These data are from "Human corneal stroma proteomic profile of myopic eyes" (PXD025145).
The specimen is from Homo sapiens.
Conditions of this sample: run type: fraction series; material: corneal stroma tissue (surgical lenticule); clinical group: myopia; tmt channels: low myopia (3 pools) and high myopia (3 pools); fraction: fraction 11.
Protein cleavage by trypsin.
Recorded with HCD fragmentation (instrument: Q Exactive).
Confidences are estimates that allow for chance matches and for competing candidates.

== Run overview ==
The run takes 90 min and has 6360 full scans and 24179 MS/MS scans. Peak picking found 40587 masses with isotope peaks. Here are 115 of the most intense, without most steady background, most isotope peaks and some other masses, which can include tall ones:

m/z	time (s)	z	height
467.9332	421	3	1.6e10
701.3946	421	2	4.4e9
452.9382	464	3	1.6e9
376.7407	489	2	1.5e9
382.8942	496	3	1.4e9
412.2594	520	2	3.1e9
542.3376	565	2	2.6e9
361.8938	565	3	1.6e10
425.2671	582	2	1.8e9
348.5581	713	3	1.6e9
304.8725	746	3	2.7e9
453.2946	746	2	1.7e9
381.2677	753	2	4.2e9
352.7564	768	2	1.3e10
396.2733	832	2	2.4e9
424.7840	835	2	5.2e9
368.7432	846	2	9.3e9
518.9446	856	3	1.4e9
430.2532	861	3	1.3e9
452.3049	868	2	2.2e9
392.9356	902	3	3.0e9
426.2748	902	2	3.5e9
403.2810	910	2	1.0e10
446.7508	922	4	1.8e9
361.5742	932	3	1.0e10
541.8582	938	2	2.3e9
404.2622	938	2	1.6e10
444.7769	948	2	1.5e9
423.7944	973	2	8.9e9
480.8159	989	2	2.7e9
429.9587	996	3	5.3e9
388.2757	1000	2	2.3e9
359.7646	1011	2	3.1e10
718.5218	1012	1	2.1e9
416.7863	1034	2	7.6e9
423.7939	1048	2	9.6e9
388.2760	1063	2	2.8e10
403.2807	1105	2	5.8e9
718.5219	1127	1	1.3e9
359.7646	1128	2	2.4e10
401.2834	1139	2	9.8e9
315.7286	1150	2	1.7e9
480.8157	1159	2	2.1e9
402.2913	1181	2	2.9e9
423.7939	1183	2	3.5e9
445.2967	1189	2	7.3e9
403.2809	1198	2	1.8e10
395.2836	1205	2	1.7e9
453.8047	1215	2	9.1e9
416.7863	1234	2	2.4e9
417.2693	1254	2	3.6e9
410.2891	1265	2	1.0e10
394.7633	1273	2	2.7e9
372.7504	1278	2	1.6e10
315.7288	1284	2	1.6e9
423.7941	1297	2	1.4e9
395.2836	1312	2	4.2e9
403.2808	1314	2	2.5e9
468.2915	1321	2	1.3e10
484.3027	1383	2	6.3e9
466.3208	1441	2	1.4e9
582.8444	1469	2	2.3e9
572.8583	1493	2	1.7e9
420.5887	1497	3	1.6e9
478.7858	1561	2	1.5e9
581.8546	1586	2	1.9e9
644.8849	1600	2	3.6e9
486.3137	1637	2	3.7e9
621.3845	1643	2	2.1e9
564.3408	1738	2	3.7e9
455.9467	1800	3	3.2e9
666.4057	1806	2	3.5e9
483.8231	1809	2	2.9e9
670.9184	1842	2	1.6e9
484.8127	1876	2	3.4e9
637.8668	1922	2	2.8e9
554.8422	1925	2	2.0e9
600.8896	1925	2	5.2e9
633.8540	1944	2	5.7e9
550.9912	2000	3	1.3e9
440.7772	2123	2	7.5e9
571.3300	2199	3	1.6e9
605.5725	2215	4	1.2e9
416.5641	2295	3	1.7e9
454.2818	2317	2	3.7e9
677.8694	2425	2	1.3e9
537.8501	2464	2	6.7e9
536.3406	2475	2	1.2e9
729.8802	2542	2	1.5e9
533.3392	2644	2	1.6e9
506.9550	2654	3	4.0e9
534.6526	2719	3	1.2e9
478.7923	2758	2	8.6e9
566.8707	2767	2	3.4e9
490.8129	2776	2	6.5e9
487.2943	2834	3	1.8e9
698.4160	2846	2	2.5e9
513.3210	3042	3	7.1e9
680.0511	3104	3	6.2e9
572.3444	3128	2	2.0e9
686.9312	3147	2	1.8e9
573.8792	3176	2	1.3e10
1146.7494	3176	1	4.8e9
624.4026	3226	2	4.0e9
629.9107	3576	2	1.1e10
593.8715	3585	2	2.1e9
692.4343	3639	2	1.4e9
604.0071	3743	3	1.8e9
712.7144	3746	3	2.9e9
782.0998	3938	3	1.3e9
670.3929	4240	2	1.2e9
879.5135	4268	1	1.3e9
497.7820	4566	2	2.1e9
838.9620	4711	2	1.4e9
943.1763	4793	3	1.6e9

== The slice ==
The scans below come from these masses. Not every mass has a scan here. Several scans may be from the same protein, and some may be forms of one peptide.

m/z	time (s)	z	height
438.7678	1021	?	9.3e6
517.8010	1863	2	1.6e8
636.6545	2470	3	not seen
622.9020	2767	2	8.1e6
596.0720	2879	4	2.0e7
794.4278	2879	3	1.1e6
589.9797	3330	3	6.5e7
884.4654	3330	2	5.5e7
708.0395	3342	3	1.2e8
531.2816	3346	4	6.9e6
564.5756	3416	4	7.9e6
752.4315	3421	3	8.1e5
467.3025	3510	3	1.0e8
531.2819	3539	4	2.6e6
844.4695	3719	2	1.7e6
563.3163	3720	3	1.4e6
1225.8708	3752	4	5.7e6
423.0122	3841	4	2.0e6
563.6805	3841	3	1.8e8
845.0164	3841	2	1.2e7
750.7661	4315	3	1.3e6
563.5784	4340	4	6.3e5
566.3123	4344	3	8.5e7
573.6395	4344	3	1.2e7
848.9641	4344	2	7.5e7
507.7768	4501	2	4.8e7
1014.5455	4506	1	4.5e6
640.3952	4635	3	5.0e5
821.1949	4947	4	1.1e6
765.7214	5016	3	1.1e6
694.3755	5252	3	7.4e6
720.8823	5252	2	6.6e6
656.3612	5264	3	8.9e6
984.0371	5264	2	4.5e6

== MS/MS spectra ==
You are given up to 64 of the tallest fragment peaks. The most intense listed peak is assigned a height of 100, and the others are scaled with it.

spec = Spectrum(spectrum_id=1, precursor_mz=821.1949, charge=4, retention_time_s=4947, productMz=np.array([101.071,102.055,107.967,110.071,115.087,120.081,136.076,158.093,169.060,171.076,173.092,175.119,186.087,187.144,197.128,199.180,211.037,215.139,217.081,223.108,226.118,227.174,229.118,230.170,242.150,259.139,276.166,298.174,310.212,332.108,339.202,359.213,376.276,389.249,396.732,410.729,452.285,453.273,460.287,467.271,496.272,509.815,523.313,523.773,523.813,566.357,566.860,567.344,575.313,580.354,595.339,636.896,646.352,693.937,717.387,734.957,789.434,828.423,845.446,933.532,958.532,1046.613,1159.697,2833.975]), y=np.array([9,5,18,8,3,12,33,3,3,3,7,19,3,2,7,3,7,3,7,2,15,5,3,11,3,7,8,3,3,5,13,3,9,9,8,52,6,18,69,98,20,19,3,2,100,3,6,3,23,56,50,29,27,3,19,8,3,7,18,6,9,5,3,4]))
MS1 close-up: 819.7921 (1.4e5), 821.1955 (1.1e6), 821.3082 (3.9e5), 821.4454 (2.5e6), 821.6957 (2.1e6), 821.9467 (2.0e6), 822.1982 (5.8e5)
Sequence: (+229.16)-EHVPQLLLLLTAGQSEDSYLQAAN(+0.98)ALTR
Estimated probability: 99%
Peak annotations:
101.071 → immonium Q
102.055 → immonium E
110.071 → immonium H
136.076 → immonium Y
158.093 → y1-NH3+
173.092 → int. TA
175.119 → y1+
186.087 → int. GQ
187.144 → int. LT-CO
197.128 → int. VP
199.180 → int. LL-CO
215.139 → int. LT
217.081 → int. SE
226.118 → int. PQ
227.174 → int. LL
230.170 → intact tag
242.150 → int. QL
259.139 → y2-NH3+
276.166 → y2+
298.174 → b3++
332.108 → int. SED
339.202 → int. PQL
359.213 → b1+
389.249 → y3+
410.729 → b5++
452.285 → int. PQLL
460.287 → y4+
467.271 → b6++
496.272 → b2+
523.813 → b7++
567.344 → a3+
575.313 → y5+
580.354 → b8++
595.339 → b3+
636.896 → b9++
646.352 → y6+
717.387 → y7+
734.957 → b11-H2O++
828.423 → y8-NH3+
845.446 → y8+
933.532 → b6+
958.532 → y9+
1046.613 → b7+
1159.697 → b8+

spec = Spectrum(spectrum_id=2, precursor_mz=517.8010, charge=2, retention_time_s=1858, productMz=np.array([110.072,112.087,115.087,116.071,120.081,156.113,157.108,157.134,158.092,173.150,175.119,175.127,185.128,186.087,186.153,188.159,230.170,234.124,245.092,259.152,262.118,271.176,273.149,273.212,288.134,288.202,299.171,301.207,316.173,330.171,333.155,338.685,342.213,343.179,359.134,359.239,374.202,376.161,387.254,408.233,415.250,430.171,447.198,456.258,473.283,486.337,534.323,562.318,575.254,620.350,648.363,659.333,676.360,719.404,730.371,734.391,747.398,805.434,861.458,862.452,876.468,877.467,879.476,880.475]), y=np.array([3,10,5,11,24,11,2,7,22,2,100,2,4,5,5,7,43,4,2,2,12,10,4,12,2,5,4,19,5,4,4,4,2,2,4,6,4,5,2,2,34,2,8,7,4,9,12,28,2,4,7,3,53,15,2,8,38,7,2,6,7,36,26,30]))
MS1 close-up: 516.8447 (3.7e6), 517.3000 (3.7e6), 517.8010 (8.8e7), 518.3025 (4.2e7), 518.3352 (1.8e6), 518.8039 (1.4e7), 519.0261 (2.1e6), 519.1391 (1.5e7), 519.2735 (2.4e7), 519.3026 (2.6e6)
Sequence: (+229.16)-ANFNAIR
Estimated probability: 99%
Peak annotations:
112.087 → immonium R-NH3
120.081 → immonium F
157.108 → y1-H2O+
157.134 → int. AI-CO
158.092 → y1-NH3+
175.119 → y1+
185.128 → int. AI
186.087 → int. NA
230.170 → intact tag
234.124 → int. NF-CO
262.118 → int. NF
271.176 → y2-NH3+
273.212 → a1+
288.202 → y2+
299.171 → int. NAI
301.207 → b1+
333.155 → int. FNA
342.213 → y3-NH3+
359.239 → y3+
376.161 → int. NFN
387.254 → a2+
415.250 → b2+
447.198 → int. NFNA
456.258 → y4-NH3+
473.283 → y4+
534.323 → a3+
562.318 → b3+
620.350 → y5+
648.363 → a4+
659.333 → b4-NH3+
676.360 → b4+
719.404 → a5+
730.371 → b5-NH3+
734.391 → y6+
747.398 → b5+

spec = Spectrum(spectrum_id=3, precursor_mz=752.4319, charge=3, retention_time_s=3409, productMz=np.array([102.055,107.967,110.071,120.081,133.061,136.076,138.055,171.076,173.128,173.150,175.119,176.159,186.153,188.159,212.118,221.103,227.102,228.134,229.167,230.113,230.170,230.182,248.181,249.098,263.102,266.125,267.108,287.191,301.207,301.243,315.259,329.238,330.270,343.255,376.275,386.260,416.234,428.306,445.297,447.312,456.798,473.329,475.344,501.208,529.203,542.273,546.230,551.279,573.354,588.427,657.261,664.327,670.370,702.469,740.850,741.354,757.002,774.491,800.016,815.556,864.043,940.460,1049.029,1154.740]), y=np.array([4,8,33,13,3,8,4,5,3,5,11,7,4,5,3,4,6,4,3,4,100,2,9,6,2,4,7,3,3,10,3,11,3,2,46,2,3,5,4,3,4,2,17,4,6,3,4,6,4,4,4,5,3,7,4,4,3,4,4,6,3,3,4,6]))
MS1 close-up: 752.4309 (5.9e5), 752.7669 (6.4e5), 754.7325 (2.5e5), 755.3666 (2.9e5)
Sequence: FDEHQSK(+229.16)PEILNLVK(+229.16)
Estimated probability: 99%
Peak annotations:
102.055 → immonium E
110.071 → immonium H
120.081 → immonium F
230.170 → intact tag
263.102 → b2+
376.275 → y1+
475.344 → y2+
501.208 → a4+
529.203 → b4+
542.273 → b7-H2O++
551.279 → b7++
573.354 → int. QSK(+229.16)
588.427 → y3+
657.261 → b5+
664.327 → b9++
702.469 → y4+
800.016 → y10++
815.556 → y5+
864.043 → y11++
1154.740 → y8+

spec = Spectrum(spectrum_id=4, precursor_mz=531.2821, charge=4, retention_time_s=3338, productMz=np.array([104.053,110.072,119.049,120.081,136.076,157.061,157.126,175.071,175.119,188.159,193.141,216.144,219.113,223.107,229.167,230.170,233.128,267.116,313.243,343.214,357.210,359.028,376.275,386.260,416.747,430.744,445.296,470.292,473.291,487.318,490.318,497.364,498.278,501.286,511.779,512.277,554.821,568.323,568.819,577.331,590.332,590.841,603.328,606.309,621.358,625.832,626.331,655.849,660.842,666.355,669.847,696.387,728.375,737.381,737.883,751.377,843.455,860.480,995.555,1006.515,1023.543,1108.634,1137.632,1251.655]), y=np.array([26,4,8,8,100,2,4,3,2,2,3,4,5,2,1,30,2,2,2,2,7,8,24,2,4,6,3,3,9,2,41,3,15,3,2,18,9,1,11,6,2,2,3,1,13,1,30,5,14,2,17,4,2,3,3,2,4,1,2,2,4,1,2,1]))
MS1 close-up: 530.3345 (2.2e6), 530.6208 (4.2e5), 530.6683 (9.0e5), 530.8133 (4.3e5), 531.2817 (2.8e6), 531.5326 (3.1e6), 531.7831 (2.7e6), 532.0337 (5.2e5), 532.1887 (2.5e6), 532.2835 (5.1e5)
Sequence: (+229.16)-TRPEFYLN(+0.98)SYMNK(+229.16)
Estimated probability: 99%
Peak annotations:
104.053 → immonium M
120.081 → immonium F
136.076 → immonium Y
230.170 → intact tag
357.210 → b4++
376.275 → y1+
430.744 → b5++
470.292 → b2-NH3+
473.291 → y2-NH3+
487.318 → b2+
490.318 → y2+
512.277 → b6++
568.819 → b7++
621.358 → y3+
626.331 → b8++
660.842 → b9-H2O++
669.847 → b9++
696.387 → b4-NH3+
751.377 → b10++
843.455 → b5-NH3+
860.480 → b5+
995.555 → a6+
1006.515 → b6-NH3+
1023.543 → b6+
1251.655 → b8+

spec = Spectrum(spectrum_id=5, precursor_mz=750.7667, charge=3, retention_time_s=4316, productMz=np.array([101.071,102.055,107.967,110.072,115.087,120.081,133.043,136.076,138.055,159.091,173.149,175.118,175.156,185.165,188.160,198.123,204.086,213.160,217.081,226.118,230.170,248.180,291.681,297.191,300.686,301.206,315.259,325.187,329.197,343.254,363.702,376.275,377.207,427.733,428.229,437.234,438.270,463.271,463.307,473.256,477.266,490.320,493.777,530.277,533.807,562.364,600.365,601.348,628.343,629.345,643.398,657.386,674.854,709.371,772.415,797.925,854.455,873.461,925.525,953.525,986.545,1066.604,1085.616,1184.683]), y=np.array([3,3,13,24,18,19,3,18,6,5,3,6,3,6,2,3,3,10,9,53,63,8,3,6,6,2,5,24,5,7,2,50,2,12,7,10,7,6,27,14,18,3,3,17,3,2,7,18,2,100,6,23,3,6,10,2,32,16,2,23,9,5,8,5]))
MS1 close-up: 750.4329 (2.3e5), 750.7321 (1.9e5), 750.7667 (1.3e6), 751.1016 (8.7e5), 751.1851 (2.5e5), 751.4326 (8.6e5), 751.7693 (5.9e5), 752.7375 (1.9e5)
Sequence: (+229.16)-AGDGVPQVIVVLTDGHSK(+229.16)
Estimated probability: 99%
Peak annotations:
101.071 → immonium Q
110.072 → immonium H
185.165 → int. VI-CO
198.123 → int. PQ-CO
213.160 → int. VI
217.081 → int. TD
226.118 → int. PQ
230.170 → intact tag
291.681 → y3-H2O++
300.686 → y3++
301.206 → b1+
325.187 → int. VPQ
329.197 → y4++
376.275 → y1+
428.229 → y6-H2O++
437.234 → y6++
438.270 → int. PQVI
463.307 → y2+
473.256 → b3+
493.777 → y7++
530.277 → b4+
600.365 → y3+
601.348 → a5+
629.345 → b5+
657.386 → y4+
772.415 → y5+
854.455 → b7+
873.461 → y6+
925.525 → a8+
953.525 → b8+
986.545 → y7+
1066.604 → b9+
1085.616 → y8+
1184.683 → y9+

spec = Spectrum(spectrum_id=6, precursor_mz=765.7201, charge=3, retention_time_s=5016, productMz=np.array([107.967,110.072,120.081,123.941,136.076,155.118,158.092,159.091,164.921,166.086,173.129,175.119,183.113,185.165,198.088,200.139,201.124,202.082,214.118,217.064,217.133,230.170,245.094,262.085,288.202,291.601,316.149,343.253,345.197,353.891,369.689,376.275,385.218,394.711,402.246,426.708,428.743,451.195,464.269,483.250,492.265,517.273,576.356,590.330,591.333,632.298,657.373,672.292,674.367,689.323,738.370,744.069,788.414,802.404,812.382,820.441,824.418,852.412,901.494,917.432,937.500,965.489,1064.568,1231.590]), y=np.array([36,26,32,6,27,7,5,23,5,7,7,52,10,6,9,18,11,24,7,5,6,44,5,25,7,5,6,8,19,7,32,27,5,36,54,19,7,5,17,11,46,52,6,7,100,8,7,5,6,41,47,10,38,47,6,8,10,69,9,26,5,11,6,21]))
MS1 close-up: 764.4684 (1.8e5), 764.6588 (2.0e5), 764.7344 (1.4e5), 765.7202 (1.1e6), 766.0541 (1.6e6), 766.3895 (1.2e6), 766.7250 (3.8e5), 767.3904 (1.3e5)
Sequence: (+229.16)-DFVM(+15.99)NLVNSLDIGN(+0.98)DNIR
Estimated probability: 99%
Peak annotations:
120.081 → immonium F
158.092 → y1-NH3+
173.129 → int. SL-CO
175.119 → y1+
183.113 → int. SL-H2O
201.124 → int. SL
202.082 → int. NS
214.118 → int. VN
230.170 → intact tag
262.085 → int. M(+15.99)N
288.202 → y2+
316.149 → int. SLD
345.197 → b1+
385.218 → y3-NH3+
402.246 → y3+
464.269 → a2+
492.265 → b2+
517.273 → y4+
591.333 → b3+
632.298 → y5+
672.292 → y6-NH3+
674.367 → b4-CH4SO+
689.323 → y6+
738.370 → b4+
788.414 → b5-CH4SO+
802.404 → y7+
824.418 → a5+
852.412 → b5+
901.494 → b6-CH4SO+
917.432 → y8+
937.500 → a6+
965.489 → b6+
1064.568 → b7+
1231.590 → y11+

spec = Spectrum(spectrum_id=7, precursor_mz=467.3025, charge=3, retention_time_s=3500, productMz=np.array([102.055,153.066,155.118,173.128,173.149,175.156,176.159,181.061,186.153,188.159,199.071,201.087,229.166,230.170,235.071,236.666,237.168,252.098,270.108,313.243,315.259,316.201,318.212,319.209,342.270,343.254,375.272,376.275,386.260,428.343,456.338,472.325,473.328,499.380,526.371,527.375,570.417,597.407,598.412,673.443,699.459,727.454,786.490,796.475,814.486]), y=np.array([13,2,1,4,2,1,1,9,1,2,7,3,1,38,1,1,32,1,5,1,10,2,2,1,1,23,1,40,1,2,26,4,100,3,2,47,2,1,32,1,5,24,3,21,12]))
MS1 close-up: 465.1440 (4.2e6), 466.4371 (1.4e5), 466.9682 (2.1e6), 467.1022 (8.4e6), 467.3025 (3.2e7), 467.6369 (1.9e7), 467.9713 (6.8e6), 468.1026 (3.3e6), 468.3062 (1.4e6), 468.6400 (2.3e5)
Sequence: (+229.16)-ILAAESLPK(+229.16)
Estimated probability: 99%
Peak annotations:
102.055 → immonium E
201.087 → int. AE
230.170 → intact tag
237.168 → y2++
315.259 → a1+
343.254 → b1+
376.275 → y1+
428.343 → a2+
456.338 → b2+
473.328 → y2+
499.380 → a3+
527.375 → b3+
570.417 → a4+
598.412 → b4+
673.443 → y4+
699.459 → a5+
727.454 → b5+
786.490 → a6+
796.475 → b6-H2O+
814.486 → b6+

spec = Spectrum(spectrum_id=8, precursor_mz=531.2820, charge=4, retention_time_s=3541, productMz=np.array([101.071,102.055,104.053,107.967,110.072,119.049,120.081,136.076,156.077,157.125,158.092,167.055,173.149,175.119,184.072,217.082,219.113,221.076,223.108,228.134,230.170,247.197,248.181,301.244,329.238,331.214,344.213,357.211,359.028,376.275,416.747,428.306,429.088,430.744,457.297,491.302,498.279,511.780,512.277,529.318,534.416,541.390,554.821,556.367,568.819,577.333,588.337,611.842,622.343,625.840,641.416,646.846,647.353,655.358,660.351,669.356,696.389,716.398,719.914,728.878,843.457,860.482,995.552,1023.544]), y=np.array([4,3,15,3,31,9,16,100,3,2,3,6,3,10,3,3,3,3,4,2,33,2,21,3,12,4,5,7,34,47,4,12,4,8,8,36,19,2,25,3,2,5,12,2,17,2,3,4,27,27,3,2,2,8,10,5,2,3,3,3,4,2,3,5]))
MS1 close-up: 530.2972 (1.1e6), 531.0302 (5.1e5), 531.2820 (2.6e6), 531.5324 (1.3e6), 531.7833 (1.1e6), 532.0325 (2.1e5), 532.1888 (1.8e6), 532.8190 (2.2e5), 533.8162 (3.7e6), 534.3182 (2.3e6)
Same precursor as scan 4, but 3 min later. A modification may sit on another residue here, which would move the fragments between the two sites. Shared peaks include scan 4's b4++, b5+, b5++, b6+, b6++, b7++ and y1+.
Sequence: (+229.16)-TRPEFYLNSYMN(+0.98)K(+229.16)
Estimated probability: 99%
Peak annotations:
102.055 → immonium E
104.053 → immonium M
120.081 → immonium F
136.076 → immonium Y
228.134 → int. LN
230.170 → intact tag
331.214 → b1+
357.211 → b4++
376.275 → y1+
430.744 → b5++
491.302 → y2+
512.277 → b6++
568.819 → b7++
622.343 → y3+
625.840 → b8++
660.351 → b9-H2O++
669.356 → b9++
696.389 → b4-NH3+
843.457 → b5-NH3+
860.482 → b5+
995.552 → a6+
1023.544 → b6+

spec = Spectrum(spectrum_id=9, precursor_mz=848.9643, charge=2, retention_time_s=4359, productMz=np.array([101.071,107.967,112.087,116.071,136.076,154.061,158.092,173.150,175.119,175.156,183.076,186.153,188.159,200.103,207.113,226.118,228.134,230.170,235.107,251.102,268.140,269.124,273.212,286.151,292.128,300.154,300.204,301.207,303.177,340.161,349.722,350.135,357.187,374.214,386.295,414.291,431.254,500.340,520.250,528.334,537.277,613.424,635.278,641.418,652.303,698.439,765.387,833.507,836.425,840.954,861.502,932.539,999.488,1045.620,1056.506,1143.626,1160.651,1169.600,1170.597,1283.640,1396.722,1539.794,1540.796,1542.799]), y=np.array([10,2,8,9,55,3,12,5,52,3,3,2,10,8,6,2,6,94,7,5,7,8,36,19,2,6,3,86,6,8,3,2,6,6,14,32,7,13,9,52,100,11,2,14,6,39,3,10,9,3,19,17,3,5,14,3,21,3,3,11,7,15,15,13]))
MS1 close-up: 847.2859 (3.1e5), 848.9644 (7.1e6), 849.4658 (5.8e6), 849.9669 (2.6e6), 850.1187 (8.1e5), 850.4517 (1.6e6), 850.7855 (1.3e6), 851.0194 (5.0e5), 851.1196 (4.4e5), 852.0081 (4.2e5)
Sequence: (+229.16)-ALNLGYALDYAQR
Estimated probability: 99%
Peak annotations:
101.071 → immonium Q
112.087 → immonium R-NH3
136.076 → immonium Y
158.092 → y1-NH3+
175.119 → y1+
200.103 → int. AQ
207.113 → int. YA-CO
228.134 → int. LN
230.170 → intact tag
235.107 → int. YA
273.212 → a1+
286.151 → y2-NH3+
292.128 → int. GYA
300.154 → int. ALD
301.207 → b1+
303.177 → y2+
350.135 → int. DYA
357.187 → y3-NH3+
374.214 → y3+
386.295 → a2+
414.291 → b2+
500.340 → a3+
520.250 → y4-NH3+
528.334 → b3+
537.277 → y4+
613.424 → a4+
635.278 → y5-NH3+
641.418 → b4+
652.303 → y5+
698.439 → b5+
765.387 → y6+
833.507 → a6+
836.425 → y7+
861.502 → b6+
932.539 → b7+
999.488 → y8+
1045.620 → b8+
1056.506 → y9+
1143.626 → b9-NH3+
1160.651 → b9+
1169.600 → y10+
1170.597 → y10+ 13C
1283.640 → y11+
1396.722 → y12+

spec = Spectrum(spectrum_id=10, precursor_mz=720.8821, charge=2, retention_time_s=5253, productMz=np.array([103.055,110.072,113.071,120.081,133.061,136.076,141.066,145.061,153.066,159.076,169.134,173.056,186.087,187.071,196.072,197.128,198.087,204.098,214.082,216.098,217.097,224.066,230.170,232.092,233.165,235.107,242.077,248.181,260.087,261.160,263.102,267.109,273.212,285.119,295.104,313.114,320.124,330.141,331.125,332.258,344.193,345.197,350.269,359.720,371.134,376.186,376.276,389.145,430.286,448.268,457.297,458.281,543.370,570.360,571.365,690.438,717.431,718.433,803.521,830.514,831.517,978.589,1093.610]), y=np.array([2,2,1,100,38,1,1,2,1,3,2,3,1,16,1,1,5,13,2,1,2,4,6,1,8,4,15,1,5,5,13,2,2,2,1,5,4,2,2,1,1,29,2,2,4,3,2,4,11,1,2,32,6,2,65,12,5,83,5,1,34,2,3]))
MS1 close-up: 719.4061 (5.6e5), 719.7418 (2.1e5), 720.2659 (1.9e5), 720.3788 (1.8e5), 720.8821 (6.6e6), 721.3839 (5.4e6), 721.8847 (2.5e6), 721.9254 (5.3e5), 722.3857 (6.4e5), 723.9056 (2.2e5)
Sequence: (+229.16)-DILFLFDGSAN
Estimated probability: 99%
Peak annotations:
120.081 → immonium F
133.061 → y1+
141.066 → int. SA-H2O
145.061 → int. GS
159.076 → int. SA
173.056 → int. DG
186.087 → y2-H2O+
187.071 → y2-NH3+
198.087 → int. GSA-H2O
204.098 → y2+
216.098 → int. GSA
230.170 → intact tag
233.165 → int. LF-CO
235.107 → int. FD-CO
242.077 → int. DGS-H2O
260.087 → int. DGS
261.160 → int. LF
263.102 → int. FD
320.124 → int. FDG
330.141 → y4-H2O+
331.125 → y4-NH3+
345.197 → b1+
376.186 → int. LFD
430.286 → a2+
458.281 → b2+
543.370 → a3+
571.365 → b3+
690.438 → a4+
718.433 → b4+
803.521 → a5+
831.517 → b5+
978.589 → b6+
1093.610 → b7+

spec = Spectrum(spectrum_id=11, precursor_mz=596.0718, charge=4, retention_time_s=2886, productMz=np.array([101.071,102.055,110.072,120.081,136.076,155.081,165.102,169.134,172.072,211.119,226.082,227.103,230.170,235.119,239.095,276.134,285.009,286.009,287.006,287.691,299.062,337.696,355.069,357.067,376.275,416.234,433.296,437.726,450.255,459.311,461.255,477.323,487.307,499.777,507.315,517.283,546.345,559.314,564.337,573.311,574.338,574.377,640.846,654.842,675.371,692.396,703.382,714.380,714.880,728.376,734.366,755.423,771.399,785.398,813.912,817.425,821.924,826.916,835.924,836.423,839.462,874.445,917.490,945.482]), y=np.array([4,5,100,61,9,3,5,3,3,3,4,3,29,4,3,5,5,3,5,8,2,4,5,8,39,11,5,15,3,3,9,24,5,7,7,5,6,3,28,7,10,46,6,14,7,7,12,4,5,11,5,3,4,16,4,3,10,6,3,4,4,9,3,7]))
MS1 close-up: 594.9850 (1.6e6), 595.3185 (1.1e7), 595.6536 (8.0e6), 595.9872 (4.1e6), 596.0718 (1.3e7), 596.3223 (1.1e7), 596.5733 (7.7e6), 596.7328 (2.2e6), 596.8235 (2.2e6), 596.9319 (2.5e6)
Sequence: (+229.16)-ADTVRPEFYFNTHPTK(+229.16)
Estimated probability: 99%
Peak annotations:
102.055 → immonium E
110.072 → immonium H
120.081 → immonium F
136.076 → immonium Y
227.103 → int. PE
230.170 → intact tag
235.119 → int. HP
287.691 → y3++
376.275 → y1+
416.234 → b2+
459.311 → y2-H2O+
477.323 → y2+
499.777 → b7++
517.283 → b3+
573.311 → b8++
574.377 → y3+
654.842 → b9++
728.376 → b10++
755.423 → b5-NH3+
785.398 → b11++
826.916 → b12-H2O++
835.924 → b12++
836.423 → b12++ 13C

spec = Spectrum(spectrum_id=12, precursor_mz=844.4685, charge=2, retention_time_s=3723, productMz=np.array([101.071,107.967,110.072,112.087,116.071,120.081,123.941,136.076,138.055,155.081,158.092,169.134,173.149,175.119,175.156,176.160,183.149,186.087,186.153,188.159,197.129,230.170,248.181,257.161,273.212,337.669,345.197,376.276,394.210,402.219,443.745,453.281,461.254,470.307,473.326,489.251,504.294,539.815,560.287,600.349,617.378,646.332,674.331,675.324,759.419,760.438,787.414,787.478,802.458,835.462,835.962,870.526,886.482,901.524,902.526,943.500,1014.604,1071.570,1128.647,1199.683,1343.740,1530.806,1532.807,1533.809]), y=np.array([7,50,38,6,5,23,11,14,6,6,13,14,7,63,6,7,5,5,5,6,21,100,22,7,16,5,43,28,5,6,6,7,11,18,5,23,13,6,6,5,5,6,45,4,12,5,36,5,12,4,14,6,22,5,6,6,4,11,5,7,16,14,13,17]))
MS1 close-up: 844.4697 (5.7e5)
Sequence: (+229.16)-DGSANLVGQFPVVR
Estimated probability: 99%
Peak annotations:
101.071 → immonium Q
112.087 → immonium R-NH3
120.081 → immonium F
158.092 → y1-NH3+
169.134 → int. PV-CO
175.119 → y1+
186.087 → int. AN
197.129 → int. PV
230.170 → intact tag
257.161 → y2-NH3+
345.197 → b1+
402.219 → b2+
453.281 → y4-NH3+
461.254 → a3+
470.307 → y4+
489.251 → b3+
560.287 → b4+
600.349 → y11++
617.378 → y5+
646.332 → a5+
674.331 → b5+
759.419 → a6+
787.414 → b6+
802.458 → y7+
835.462 → precursor-H2O++
835.962 → precursor-NH3++
886.482 → b7+
901.524 → y8+
943.500 → b8+
1014.604 → y9+
1071.570 → b9+
1128.647 → y10+
1199.683 → y11+
1343.740 → y13+

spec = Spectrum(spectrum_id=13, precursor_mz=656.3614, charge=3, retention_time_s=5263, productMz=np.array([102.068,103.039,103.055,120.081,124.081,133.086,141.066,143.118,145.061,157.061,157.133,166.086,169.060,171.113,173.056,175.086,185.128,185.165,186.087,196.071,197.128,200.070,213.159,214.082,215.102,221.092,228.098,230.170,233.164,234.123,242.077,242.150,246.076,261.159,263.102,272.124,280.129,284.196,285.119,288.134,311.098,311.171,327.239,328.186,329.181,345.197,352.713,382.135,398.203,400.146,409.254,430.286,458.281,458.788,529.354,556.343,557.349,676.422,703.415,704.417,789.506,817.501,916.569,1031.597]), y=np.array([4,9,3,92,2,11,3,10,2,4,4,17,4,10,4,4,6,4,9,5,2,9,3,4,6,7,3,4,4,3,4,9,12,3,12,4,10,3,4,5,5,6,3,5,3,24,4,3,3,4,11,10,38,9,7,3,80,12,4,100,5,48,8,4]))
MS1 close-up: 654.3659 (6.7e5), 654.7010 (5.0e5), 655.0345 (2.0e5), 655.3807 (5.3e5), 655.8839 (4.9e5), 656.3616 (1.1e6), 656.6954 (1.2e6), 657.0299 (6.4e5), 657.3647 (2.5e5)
Sequence: (+229.16)-DIVFLVDGSSALGLANF
Estimated probability: 99%
Peak annotations:
120.081 → immonium F
143.118 → int. LG-CO
145.061 → int. GS
157.133 → int. AL-CO
166.086 → y1+
171.113 → int. LG
173.056 → int. DG
185.128 → int. AL
185.165 → int. IV-CO
186.087 → int. AN
213.159 → int. IV
215.102 → int. VD
230.170 → intact tag
233.164 → int. FL-CO
242.150 → int. ALG
261.159 → int. FL
263.102 → y2-NH3+
272.124 → int. VDG
280.129 → y2+
284.196 → int. LGL
328.186 → int. LVD
329.181 → int. SALG
345.197 → b1+
430.286 → a2+
458.281 → b2+
529.354 → a3+
557.349 → b3+
676.422 → a4+
704.417 → b4+
789.506 → a5+
817.501 → b5+
916.569 → b6+
1031.597 → b7+

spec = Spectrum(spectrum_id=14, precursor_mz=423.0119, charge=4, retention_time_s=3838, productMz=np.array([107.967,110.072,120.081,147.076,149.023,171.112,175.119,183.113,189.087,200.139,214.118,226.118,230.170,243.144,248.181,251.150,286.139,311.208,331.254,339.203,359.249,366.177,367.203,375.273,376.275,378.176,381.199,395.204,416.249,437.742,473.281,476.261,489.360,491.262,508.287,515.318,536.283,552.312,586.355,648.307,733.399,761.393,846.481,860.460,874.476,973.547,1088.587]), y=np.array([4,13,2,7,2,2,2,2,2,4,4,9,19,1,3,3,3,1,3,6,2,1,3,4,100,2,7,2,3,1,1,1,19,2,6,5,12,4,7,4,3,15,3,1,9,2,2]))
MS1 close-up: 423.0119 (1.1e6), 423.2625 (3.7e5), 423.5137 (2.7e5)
Sequence: IGDLHPQIVNLLK(+229.16)
Estimated probability: 99%
Peak annotations:
110.072 → immonium H
171.112 → b2+
214.118 → int. VN
226.118 → int. PQ
230.170 → intact tag
251.150 → int. LH
286.139 → b3+
339.203 → int. PQI
359.249 → y1-NH3+
366.177 → int. DLH
376.275 → y1+
381.199 → b7++
437.742 → b8++
476.261 → int. LHPQ
489.360 → y2+
508.287 → a5+
536.283 → b5+
552.312 → int. PQIVN
733.399 → a7+
761.393 → b7+
846.481 → a8+
874.476 → b8+
973.547 → b9+

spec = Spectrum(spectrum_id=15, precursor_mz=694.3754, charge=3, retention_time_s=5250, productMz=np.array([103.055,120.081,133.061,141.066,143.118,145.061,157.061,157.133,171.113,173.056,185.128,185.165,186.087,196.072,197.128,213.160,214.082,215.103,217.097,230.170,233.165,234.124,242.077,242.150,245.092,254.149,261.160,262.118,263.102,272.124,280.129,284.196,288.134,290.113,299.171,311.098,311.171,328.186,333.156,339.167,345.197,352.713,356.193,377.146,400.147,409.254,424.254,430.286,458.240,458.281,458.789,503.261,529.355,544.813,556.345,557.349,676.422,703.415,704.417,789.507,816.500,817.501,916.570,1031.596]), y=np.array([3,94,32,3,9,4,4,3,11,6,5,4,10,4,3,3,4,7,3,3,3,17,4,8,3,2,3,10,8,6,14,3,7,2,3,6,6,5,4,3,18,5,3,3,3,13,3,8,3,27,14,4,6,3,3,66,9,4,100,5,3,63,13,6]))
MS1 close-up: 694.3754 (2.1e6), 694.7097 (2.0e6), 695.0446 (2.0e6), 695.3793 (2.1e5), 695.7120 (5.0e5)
Relative to scan 13, the neutral mass is about 114.04 Da heavier. Shared peaks include scan 13's b1+, b2+, b3+, b4+, b5+, b6+ and b7+. Moved by the same mass: that scan's y1+ to 280.129 (y2+ here).
Sequence: (+229.16)-DIVFLVDGSSALGLANFN
Estimated probability: 99%
Peak annotations:
120.081 → immonium F
133.061 → y1+
143.118 → int. LG-CO
145.061 → int. GS
157.133 → int. AL-CO
171.113 → int. LG
173.056 → int. DG
185.128 → int. AL
185.165 → int. IV-CO
186.087 → int. AN
213.160 → int. IV
215.103 → int. VD
230.170 → intact tag
233.165 → int. FL-CO
242.150 → int. ALG
261.160 → int. FL
262.118 → y2-H2O+
263.102 → y2-NH3+
272.124 → int. VDG
280.129 → y2+
284.196 → int. LGL
299.171 → int. LAN
328.186 → int. LVD
333.156 → int. ANF
345.197 → b1+
356.193 → int. GLAN
377.146 → y3-NH3+
430.286 → a2+
458.281 → b2+
529.355 → a3+
557.349 → b3+
676.422 → a4+
704.417 → b4+
789.507 → a5+
817.501 → b5+
916.570 → b6+
1031.596 → b7+

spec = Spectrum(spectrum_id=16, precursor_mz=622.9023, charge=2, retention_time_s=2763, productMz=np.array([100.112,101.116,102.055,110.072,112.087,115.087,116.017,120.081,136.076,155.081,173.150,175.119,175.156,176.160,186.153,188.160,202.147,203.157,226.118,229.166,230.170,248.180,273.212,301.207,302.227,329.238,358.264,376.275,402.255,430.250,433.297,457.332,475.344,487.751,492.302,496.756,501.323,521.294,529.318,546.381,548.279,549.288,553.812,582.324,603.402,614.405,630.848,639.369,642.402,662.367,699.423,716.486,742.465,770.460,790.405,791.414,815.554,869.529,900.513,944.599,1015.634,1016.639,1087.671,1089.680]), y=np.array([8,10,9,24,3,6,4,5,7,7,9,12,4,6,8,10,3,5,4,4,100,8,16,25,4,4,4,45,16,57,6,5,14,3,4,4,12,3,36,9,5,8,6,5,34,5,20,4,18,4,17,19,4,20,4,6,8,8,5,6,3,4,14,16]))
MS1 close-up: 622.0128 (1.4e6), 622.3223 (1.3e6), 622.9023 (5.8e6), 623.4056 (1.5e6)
Sequence: (+229.16)-AQ(+0.98)VLGAVK(+229.16)
Estimated probability: 99%
Peak annotations:
230.170 → intact tag
273.212 → a1+
301.207 → b1+
358.264 → y1-H2O+
376.275 → y1+
402.255 → a2+
430.250 → b2+
457.332 → y2-H2O+
475.344 → y2+
501.323 → a3+
529.318 → b3+
546.381 → y3+
603.402 → y4+
614.405 → a4+
642.402 → b4+
699.423 → b5+
716.486 → y5+
742.465 → a6+
770.460 → b6+
815.554 → y6+
869.529 → b7+
944.599 → y7+

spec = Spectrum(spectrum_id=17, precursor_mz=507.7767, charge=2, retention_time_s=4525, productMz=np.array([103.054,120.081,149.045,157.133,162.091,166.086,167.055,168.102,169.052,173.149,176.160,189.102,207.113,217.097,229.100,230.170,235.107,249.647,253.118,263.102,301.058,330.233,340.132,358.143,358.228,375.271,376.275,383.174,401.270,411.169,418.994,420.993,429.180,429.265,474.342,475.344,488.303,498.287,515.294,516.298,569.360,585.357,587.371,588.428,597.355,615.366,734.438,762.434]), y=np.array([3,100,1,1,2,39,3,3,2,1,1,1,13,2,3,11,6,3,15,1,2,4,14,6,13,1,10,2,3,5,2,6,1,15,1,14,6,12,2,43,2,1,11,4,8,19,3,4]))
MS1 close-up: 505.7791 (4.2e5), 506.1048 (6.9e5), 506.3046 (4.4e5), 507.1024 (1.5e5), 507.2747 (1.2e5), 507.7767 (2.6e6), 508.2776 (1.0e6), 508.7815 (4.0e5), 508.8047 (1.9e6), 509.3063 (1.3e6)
Sequence: (+229.16)-QASVFSF
Estimated probability: 99%
Peak annotations:
120.081 → immonium F
166.086 → y1+
230.170 → intact tag
235.107 → y2-H2O+
253.118 → y2+
330.233 → a1+
358.228 → b1+
401.270 → a2+
429.265 → b2+
488.303 → a3+
498.287 → b3-H2O+
516.298 → b3+
587.371 → a4+
597.355 → b4-H2O+
615.366 → b4+
734.438 → a5+
762.434 → b5+

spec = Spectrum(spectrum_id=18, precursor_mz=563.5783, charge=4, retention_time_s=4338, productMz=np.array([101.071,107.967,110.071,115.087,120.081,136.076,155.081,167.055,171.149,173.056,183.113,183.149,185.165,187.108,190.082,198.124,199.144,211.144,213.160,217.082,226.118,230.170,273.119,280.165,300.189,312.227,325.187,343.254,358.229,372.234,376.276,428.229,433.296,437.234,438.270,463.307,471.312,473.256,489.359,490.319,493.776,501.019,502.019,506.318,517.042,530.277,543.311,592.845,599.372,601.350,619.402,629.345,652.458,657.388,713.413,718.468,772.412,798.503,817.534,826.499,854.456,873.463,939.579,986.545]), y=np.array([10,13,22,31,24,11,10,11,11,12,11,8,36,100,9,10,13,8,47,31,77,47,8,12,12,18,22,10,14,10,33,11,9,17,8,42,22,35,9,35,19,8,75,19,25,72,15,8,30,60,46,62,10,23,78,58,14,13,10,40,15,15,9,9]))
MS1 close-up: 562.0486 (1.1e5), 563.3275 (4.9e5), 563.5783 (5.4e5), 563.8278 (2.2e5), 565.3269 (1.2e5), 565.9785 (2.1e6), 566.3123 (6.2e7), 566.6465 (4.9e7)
Sequence: (+229.16)-AGDGVPQVIVVLTDGHSK(+229.16) picked at isotope +1
Estimated probability: 99%
Peak annotations:
101.071 → immonium Q
110.071 → immonium H
230.170 → intact tag
312.227 → int. VIV
325.187 → int. VPQ
358.229 → b2+
376.276 → y1+
428.229 → y6-H2O++
437.234 → y6++
438.270 → int. PQVI
463.307 → y2+
473.256 → b3+
493.776 → y7++
530.277 → b4+
543.311 → y8++
592.845 → y9++
601.350 → a5+
629.345 → b5+
657.388 → y4+
772.412 → y5+
854.456 → b7+
873.463 → y6+
986.545 → y7+

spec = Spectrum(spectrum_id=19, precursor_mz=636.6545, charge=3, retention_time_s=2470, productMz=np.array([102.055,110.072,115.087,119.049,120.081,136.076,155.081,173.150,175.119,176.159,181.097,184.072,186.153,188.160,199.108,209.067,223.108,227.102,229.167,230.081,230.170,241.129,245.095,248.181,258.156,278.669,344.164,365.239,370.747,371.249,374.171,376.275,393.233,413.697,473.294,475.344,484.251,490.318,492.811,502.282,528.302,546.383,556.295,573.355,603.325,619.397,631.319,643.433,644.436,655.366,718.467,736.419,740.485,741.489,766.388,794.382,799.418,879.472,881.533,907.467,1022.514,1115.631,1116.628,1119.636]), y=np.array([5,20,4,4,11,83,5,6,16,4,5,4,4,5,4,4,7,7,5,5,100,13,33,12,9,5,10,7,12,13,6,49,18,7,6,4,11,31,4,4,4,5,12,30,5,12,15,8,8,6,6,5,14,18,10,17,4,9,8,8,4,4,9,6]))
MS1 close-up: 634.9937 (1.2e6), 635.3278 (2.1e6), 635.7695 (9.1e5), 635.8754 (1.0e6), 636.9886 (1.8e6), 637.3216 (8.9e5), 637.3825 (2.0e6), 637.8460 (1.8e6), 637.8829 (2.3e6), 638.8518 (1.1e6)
Sequence: TRPEFYLNSYM(+15.99)NK(+229.16)
Estimated probability: 99%
Peak annotations:
102.055 → immonium E
120.081 → immonium F
136.076 → immonium Y
230.170 → intact tag
241.129 → b2-NH3+
258.156 → b2+
374.171 → int. PEF
376.275 → y1+
473.294 → y2-NH3+
484.251 → b4+
490.318 → y2+
573.355 → y3-CH4SO+
603.325 → a5+
631.319 → b5+
736.419 → y4-CH4SO+
766.388 → a6+
794.382 → b6+
879.472 → a7+
907.467 → b7+

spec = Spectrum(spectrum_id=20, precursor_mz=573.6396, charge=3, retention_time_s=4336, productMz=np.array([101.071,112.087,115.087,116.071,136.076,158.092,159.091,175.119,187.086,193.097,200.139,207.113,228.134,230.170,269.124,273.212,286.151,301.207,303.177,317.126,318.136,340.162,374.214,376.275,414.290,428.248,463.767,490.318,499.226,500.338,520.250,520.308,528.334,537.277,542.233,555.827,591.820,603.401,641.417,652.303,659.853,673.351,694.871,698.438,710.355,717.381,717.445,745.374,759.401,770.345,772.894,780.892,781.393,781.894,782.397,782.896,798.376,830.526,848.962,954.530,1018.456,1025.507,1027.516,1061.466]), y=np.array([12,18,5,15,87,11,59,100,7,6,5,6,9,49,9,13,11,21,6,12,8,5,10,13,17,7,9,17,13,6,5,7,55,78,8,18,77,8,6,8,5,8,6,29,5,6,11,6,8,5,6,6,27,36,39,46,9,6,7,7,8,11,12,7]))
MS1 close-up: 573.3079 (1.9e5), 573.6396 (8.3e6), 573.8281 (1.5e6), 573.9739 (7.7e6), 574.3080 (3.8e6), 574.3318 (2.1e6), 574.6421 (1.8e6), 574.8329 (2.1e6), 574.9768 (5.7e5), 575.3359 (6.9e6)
Sequence: unidentified

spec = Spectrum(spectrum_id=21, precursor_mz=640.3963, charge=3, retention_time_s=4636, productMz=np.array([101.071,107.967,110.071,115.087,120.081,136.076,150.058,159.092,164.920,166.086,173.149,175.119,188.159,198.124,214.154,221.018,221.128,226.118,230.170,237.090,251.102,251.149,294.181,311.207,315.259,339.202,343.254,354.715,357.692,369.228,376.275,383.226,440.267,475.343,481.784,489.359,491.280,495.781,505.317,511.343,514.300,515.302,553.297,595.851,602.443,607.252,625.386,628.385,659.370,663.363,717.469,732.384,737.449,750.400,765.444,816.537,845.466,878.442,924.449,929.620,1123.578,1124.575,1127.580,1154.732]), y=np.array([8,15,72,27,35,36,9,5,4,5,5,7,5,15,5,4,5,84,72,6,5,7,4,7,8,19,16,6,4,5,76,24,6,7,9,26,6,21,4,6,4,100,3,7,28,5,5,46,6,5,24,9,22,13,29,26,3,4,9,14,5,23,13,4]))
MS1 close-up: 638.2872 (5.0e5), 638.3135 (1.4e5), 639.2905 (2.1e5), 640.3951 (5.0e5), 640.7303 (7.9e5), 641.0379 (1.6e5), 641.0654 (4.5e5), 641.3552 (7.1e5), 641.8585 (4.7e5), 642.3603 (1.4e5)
Sequence: (+229.16)-IGDLHPQIVN(+0.98)LLK(+229.16)
Estimated probability: 99%
Peak annotations:
101.071 → immonium Q
110.071 → immonium H
198.124 → int. PQ-CO
226.118 → int. PQ
230.170 → intact tag
251.149 → int. LH
315.259 → a1+
339.202 → int. PQI
343.254 → b1+
376.275 → y1+
383.226 → b5++
489.359 → y2+
495.781 → b7++
515.302 → b3+
553.297 → int. PQIVN(+0.98)
602.443 → y3+
628.385 → b4+
659.370 → b10++
717.469 → y4+
737.449 → a5+
765.444 → b5+
816.537 → y5+
929.620 → y6+
1154.732 → y8+

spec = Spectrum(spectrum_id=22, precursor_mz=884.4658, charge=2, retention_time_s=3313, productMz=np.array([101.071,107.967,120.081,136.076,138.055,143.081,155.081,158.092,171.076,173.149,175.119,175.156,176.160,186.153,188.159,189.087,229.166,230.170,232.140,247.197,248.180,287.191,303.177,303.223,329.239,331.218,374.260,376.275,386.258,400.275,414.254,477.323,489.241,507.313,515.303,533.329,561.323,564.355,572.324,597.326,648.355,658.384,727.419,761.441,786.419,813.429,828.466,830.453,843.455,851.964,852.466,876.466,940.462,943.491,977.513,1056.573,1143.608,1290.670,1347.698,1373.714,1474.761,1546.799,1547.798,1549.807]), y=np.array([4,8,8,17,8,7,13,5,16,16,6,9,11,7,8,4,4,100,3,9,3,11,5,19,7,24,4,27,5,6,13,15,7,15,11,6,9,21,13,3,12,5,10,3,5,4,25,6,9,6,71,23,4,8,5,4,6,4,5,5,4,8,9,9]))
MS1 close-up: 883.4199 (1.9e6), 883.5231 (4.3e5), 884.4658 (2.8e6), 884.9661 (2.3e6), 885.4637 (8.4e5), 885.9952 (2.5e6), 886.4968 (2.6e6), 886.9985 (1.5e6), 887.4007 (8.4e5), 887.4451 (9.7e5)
Sequence: (+229.16)-TM(+15.99)FSLDTYSTK(+229.16)
Estimated probability: 99%
Peak annotations:
120.081 → immonium F
136.076 → immonium Y
230.170 → intact tag
303.223 → a1+
331.218 → b1+
376.275 → y1+
414.254 → b2-CH4SO+
477.323 → y2+
561.323 → b3-CH4SO+
564.355 → y3+
597.326 → a3+
648.355 → b4-CH4SO+
727.419 → y4+
761.441 → b5-CH4SO+
828.466 → y5+
852.466 → precursor-CH4SO++
876.466 → b6-CH4SO+
940.462 → b6+
943.491 → y6+
977.513 → b7-CH4SO+
1056.573 → y7+
1143.608 → y8+
1290.670 → y9+
1373.714 → y10-CH4SO+

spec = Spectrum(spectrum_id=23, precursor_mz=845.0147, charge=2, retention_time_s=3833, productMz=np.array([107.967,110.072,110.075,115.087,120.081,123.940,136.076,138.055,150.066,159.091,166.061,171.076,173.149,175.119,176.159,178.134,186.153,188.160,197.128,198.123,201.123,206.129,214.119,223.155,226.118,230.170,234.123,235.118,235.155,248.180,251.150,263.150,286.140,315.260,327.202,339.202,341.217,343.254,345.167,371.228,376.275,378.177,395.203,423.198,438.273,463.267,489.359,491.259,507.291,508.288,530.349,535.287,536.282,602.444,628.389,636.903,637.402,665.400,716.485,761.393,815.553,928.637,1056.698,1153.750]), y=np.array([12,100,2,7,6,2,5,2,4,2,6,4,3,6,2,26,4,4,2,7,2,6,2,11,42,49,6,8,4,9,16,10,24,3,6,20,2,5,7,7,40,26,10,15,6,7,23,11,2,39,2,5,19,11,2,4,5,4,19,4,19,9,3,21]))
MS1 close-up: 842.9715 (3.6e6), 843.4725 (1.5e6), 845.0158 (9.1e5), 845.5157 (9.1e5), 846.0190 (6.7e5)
Same neutral mass as scan 14, at another charge and at about the same time. The peaks in common include scan 14's b3+, b5+, b7+, y1+ and y2+.
Sequence: IGDLHPQIVNLLK(+229.16)
Estimated probability: 99%
Peak annotations:
110.072 → immonium H
198.123 → int. PQ-CO
214.119 → int. VN
223.155 → int. LH-CO
226.118 → int. PQ
230.170 → intact tag
235.118 → int. HP
251.150 → int. LH
286.140 → b3+
327.202 → int. IVN
339.202 → int. PQI
341.217 → int. QIV
376.275 → y1+
423.198 → int. GDLH
438.273 → int. PQIV
489.359 → y2+
508.288 → a5+
535.287 → b10-H2O++
536.282 → b5+
602.444 → y3+
665.400 → int. PQIVNL
716.485 → y4+
761.393 → b7+
815.553 → y5+
928.637 → y6+
1056.698 → y7+
1153.750 → y8+

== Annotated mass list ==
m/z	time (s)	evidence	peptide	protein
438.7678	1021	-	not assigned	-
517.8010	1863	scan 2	(+229.16)-ANFNAIR	COL6A3
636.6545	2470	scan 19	TRPEFYLNSYM(+15.99)NK(+229.16)	COL6A3
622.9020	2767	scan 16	(+229.16)-AQ(+0.98)VLGAVK(+229.16)	COL6A3
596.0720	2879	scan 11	(+229.16)-ADTVRPEFYFNTHPTK(+229.16)	COL6A3
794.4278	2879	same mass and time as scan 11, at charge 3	(+229.16)-ADTVRPEFYFNTHPTK(+229.16)	COL6A3
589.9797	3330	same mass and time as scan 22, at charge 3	(+229.16)-TM(+15.99)FSLDTYSTK(+229.16)	COL6A3
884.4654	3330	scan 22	(+229.16)-TM(+15.99)FSLDTYSTK(+229.16)	COL6A3
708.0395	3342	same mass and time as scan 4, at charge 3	(+229.16)-TRPEFYLN(+0.98)SYMNK(+229.16)	COL6A3
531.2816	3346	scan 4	(+229.16)-TRPEFYLN(+0.98)SYMNK(+229.16)	COL6A3
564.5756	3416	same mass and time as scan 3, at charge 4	FDEHQSK(+229.16)PEILNLVK(+229.16)	COL6A3
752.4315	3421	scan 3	FDEHQSK(+229.16)PEILNLVK(+229.16)	COL6A3
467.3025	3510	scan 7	(+229.16)-ILAAESLPK(+229.16)	COL6A3
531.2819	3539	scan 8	(+229.16)-TRPEFYLNSYMN(+0.98)K(+229.16)	COL6A3
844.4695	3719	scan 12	(+229.16)-DGSANLVGQFPVVR	COL6A3
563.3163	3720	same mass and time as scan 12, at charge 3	(+229.16)-DGSANLVGQFPVVR	COL6A3
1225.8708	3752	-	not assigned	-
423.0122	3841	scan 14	IGDLHPQIVNLLK(+229.16)	COL6A3
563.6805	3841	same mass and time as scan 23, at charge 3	IGDLHPQIVNLLK(+229.16)	COL6A3
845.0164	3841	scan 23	IGDLHPQIVNLLK(+229.16)	COL6A3
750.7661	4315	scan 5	(+229.16)-AGDGVPQVIVVLTDGHSK(+229.16)	COL6A3
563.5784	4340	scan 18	(+229.16)-AGDGVPQVIVVLTDGHSK(+229.16) picked at isotope +1	COL6A3
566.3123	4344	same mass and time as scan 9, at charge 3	(+229.16)-ALNLGYALDYAQR	COL6A3
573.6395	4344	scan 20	not assigned	-
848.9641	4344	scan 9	(+229.16)-ALNLGYALDYAQR	COL6A3
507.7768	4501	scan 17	(+229.16)-QASVFSF	COL6A3
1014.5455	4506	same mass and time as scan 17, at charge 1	(+229.16)-QASVFSF	COL6A3
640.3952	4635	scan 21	(+229.16)-IGDLHPQIVN(+0.98)LLK(+229.16)	COL6A3
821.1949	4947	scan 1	(+229.16)-EHVPQLLLLLTAGQSEDSYLQAAN(+0.98)ALTR	COL6A3
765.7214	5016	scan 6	(+229.16)-DFVM(+15.99)NLVNSLDIGN(+0.98)DNIR	COL6A3
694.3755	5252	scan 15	(+229.16)-DIVFLVDGSSALGLANFN	COL6A3
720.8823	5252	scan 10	(+229.16)-DILFLFDGSAN	COL6A3
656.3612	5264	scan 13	(+229.16)-DIVFLVDGSSALGLANF	COL6A3
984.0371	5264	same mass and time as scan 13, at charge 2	(+229.16)-DIVFLVDGSSALGLANF	COL6A3

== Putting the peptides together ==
- Scans 1, 2, 3, 4, 5, 6, 7, 8, 9, 10, 11, 12, 13, 14, 15, 16, 17, 18, 19, 21, 22 and 23: 17 peptides of Collagen alpha-3(VI) chain (COL6A3, P12111). These scans cover residues 138-155, 292-310, 371-377, 445-465, 490-505, 660-677, 741-768, 837-856, 890-904, 913-925, 993-1014 and 1076-1088 of its 3177 residues.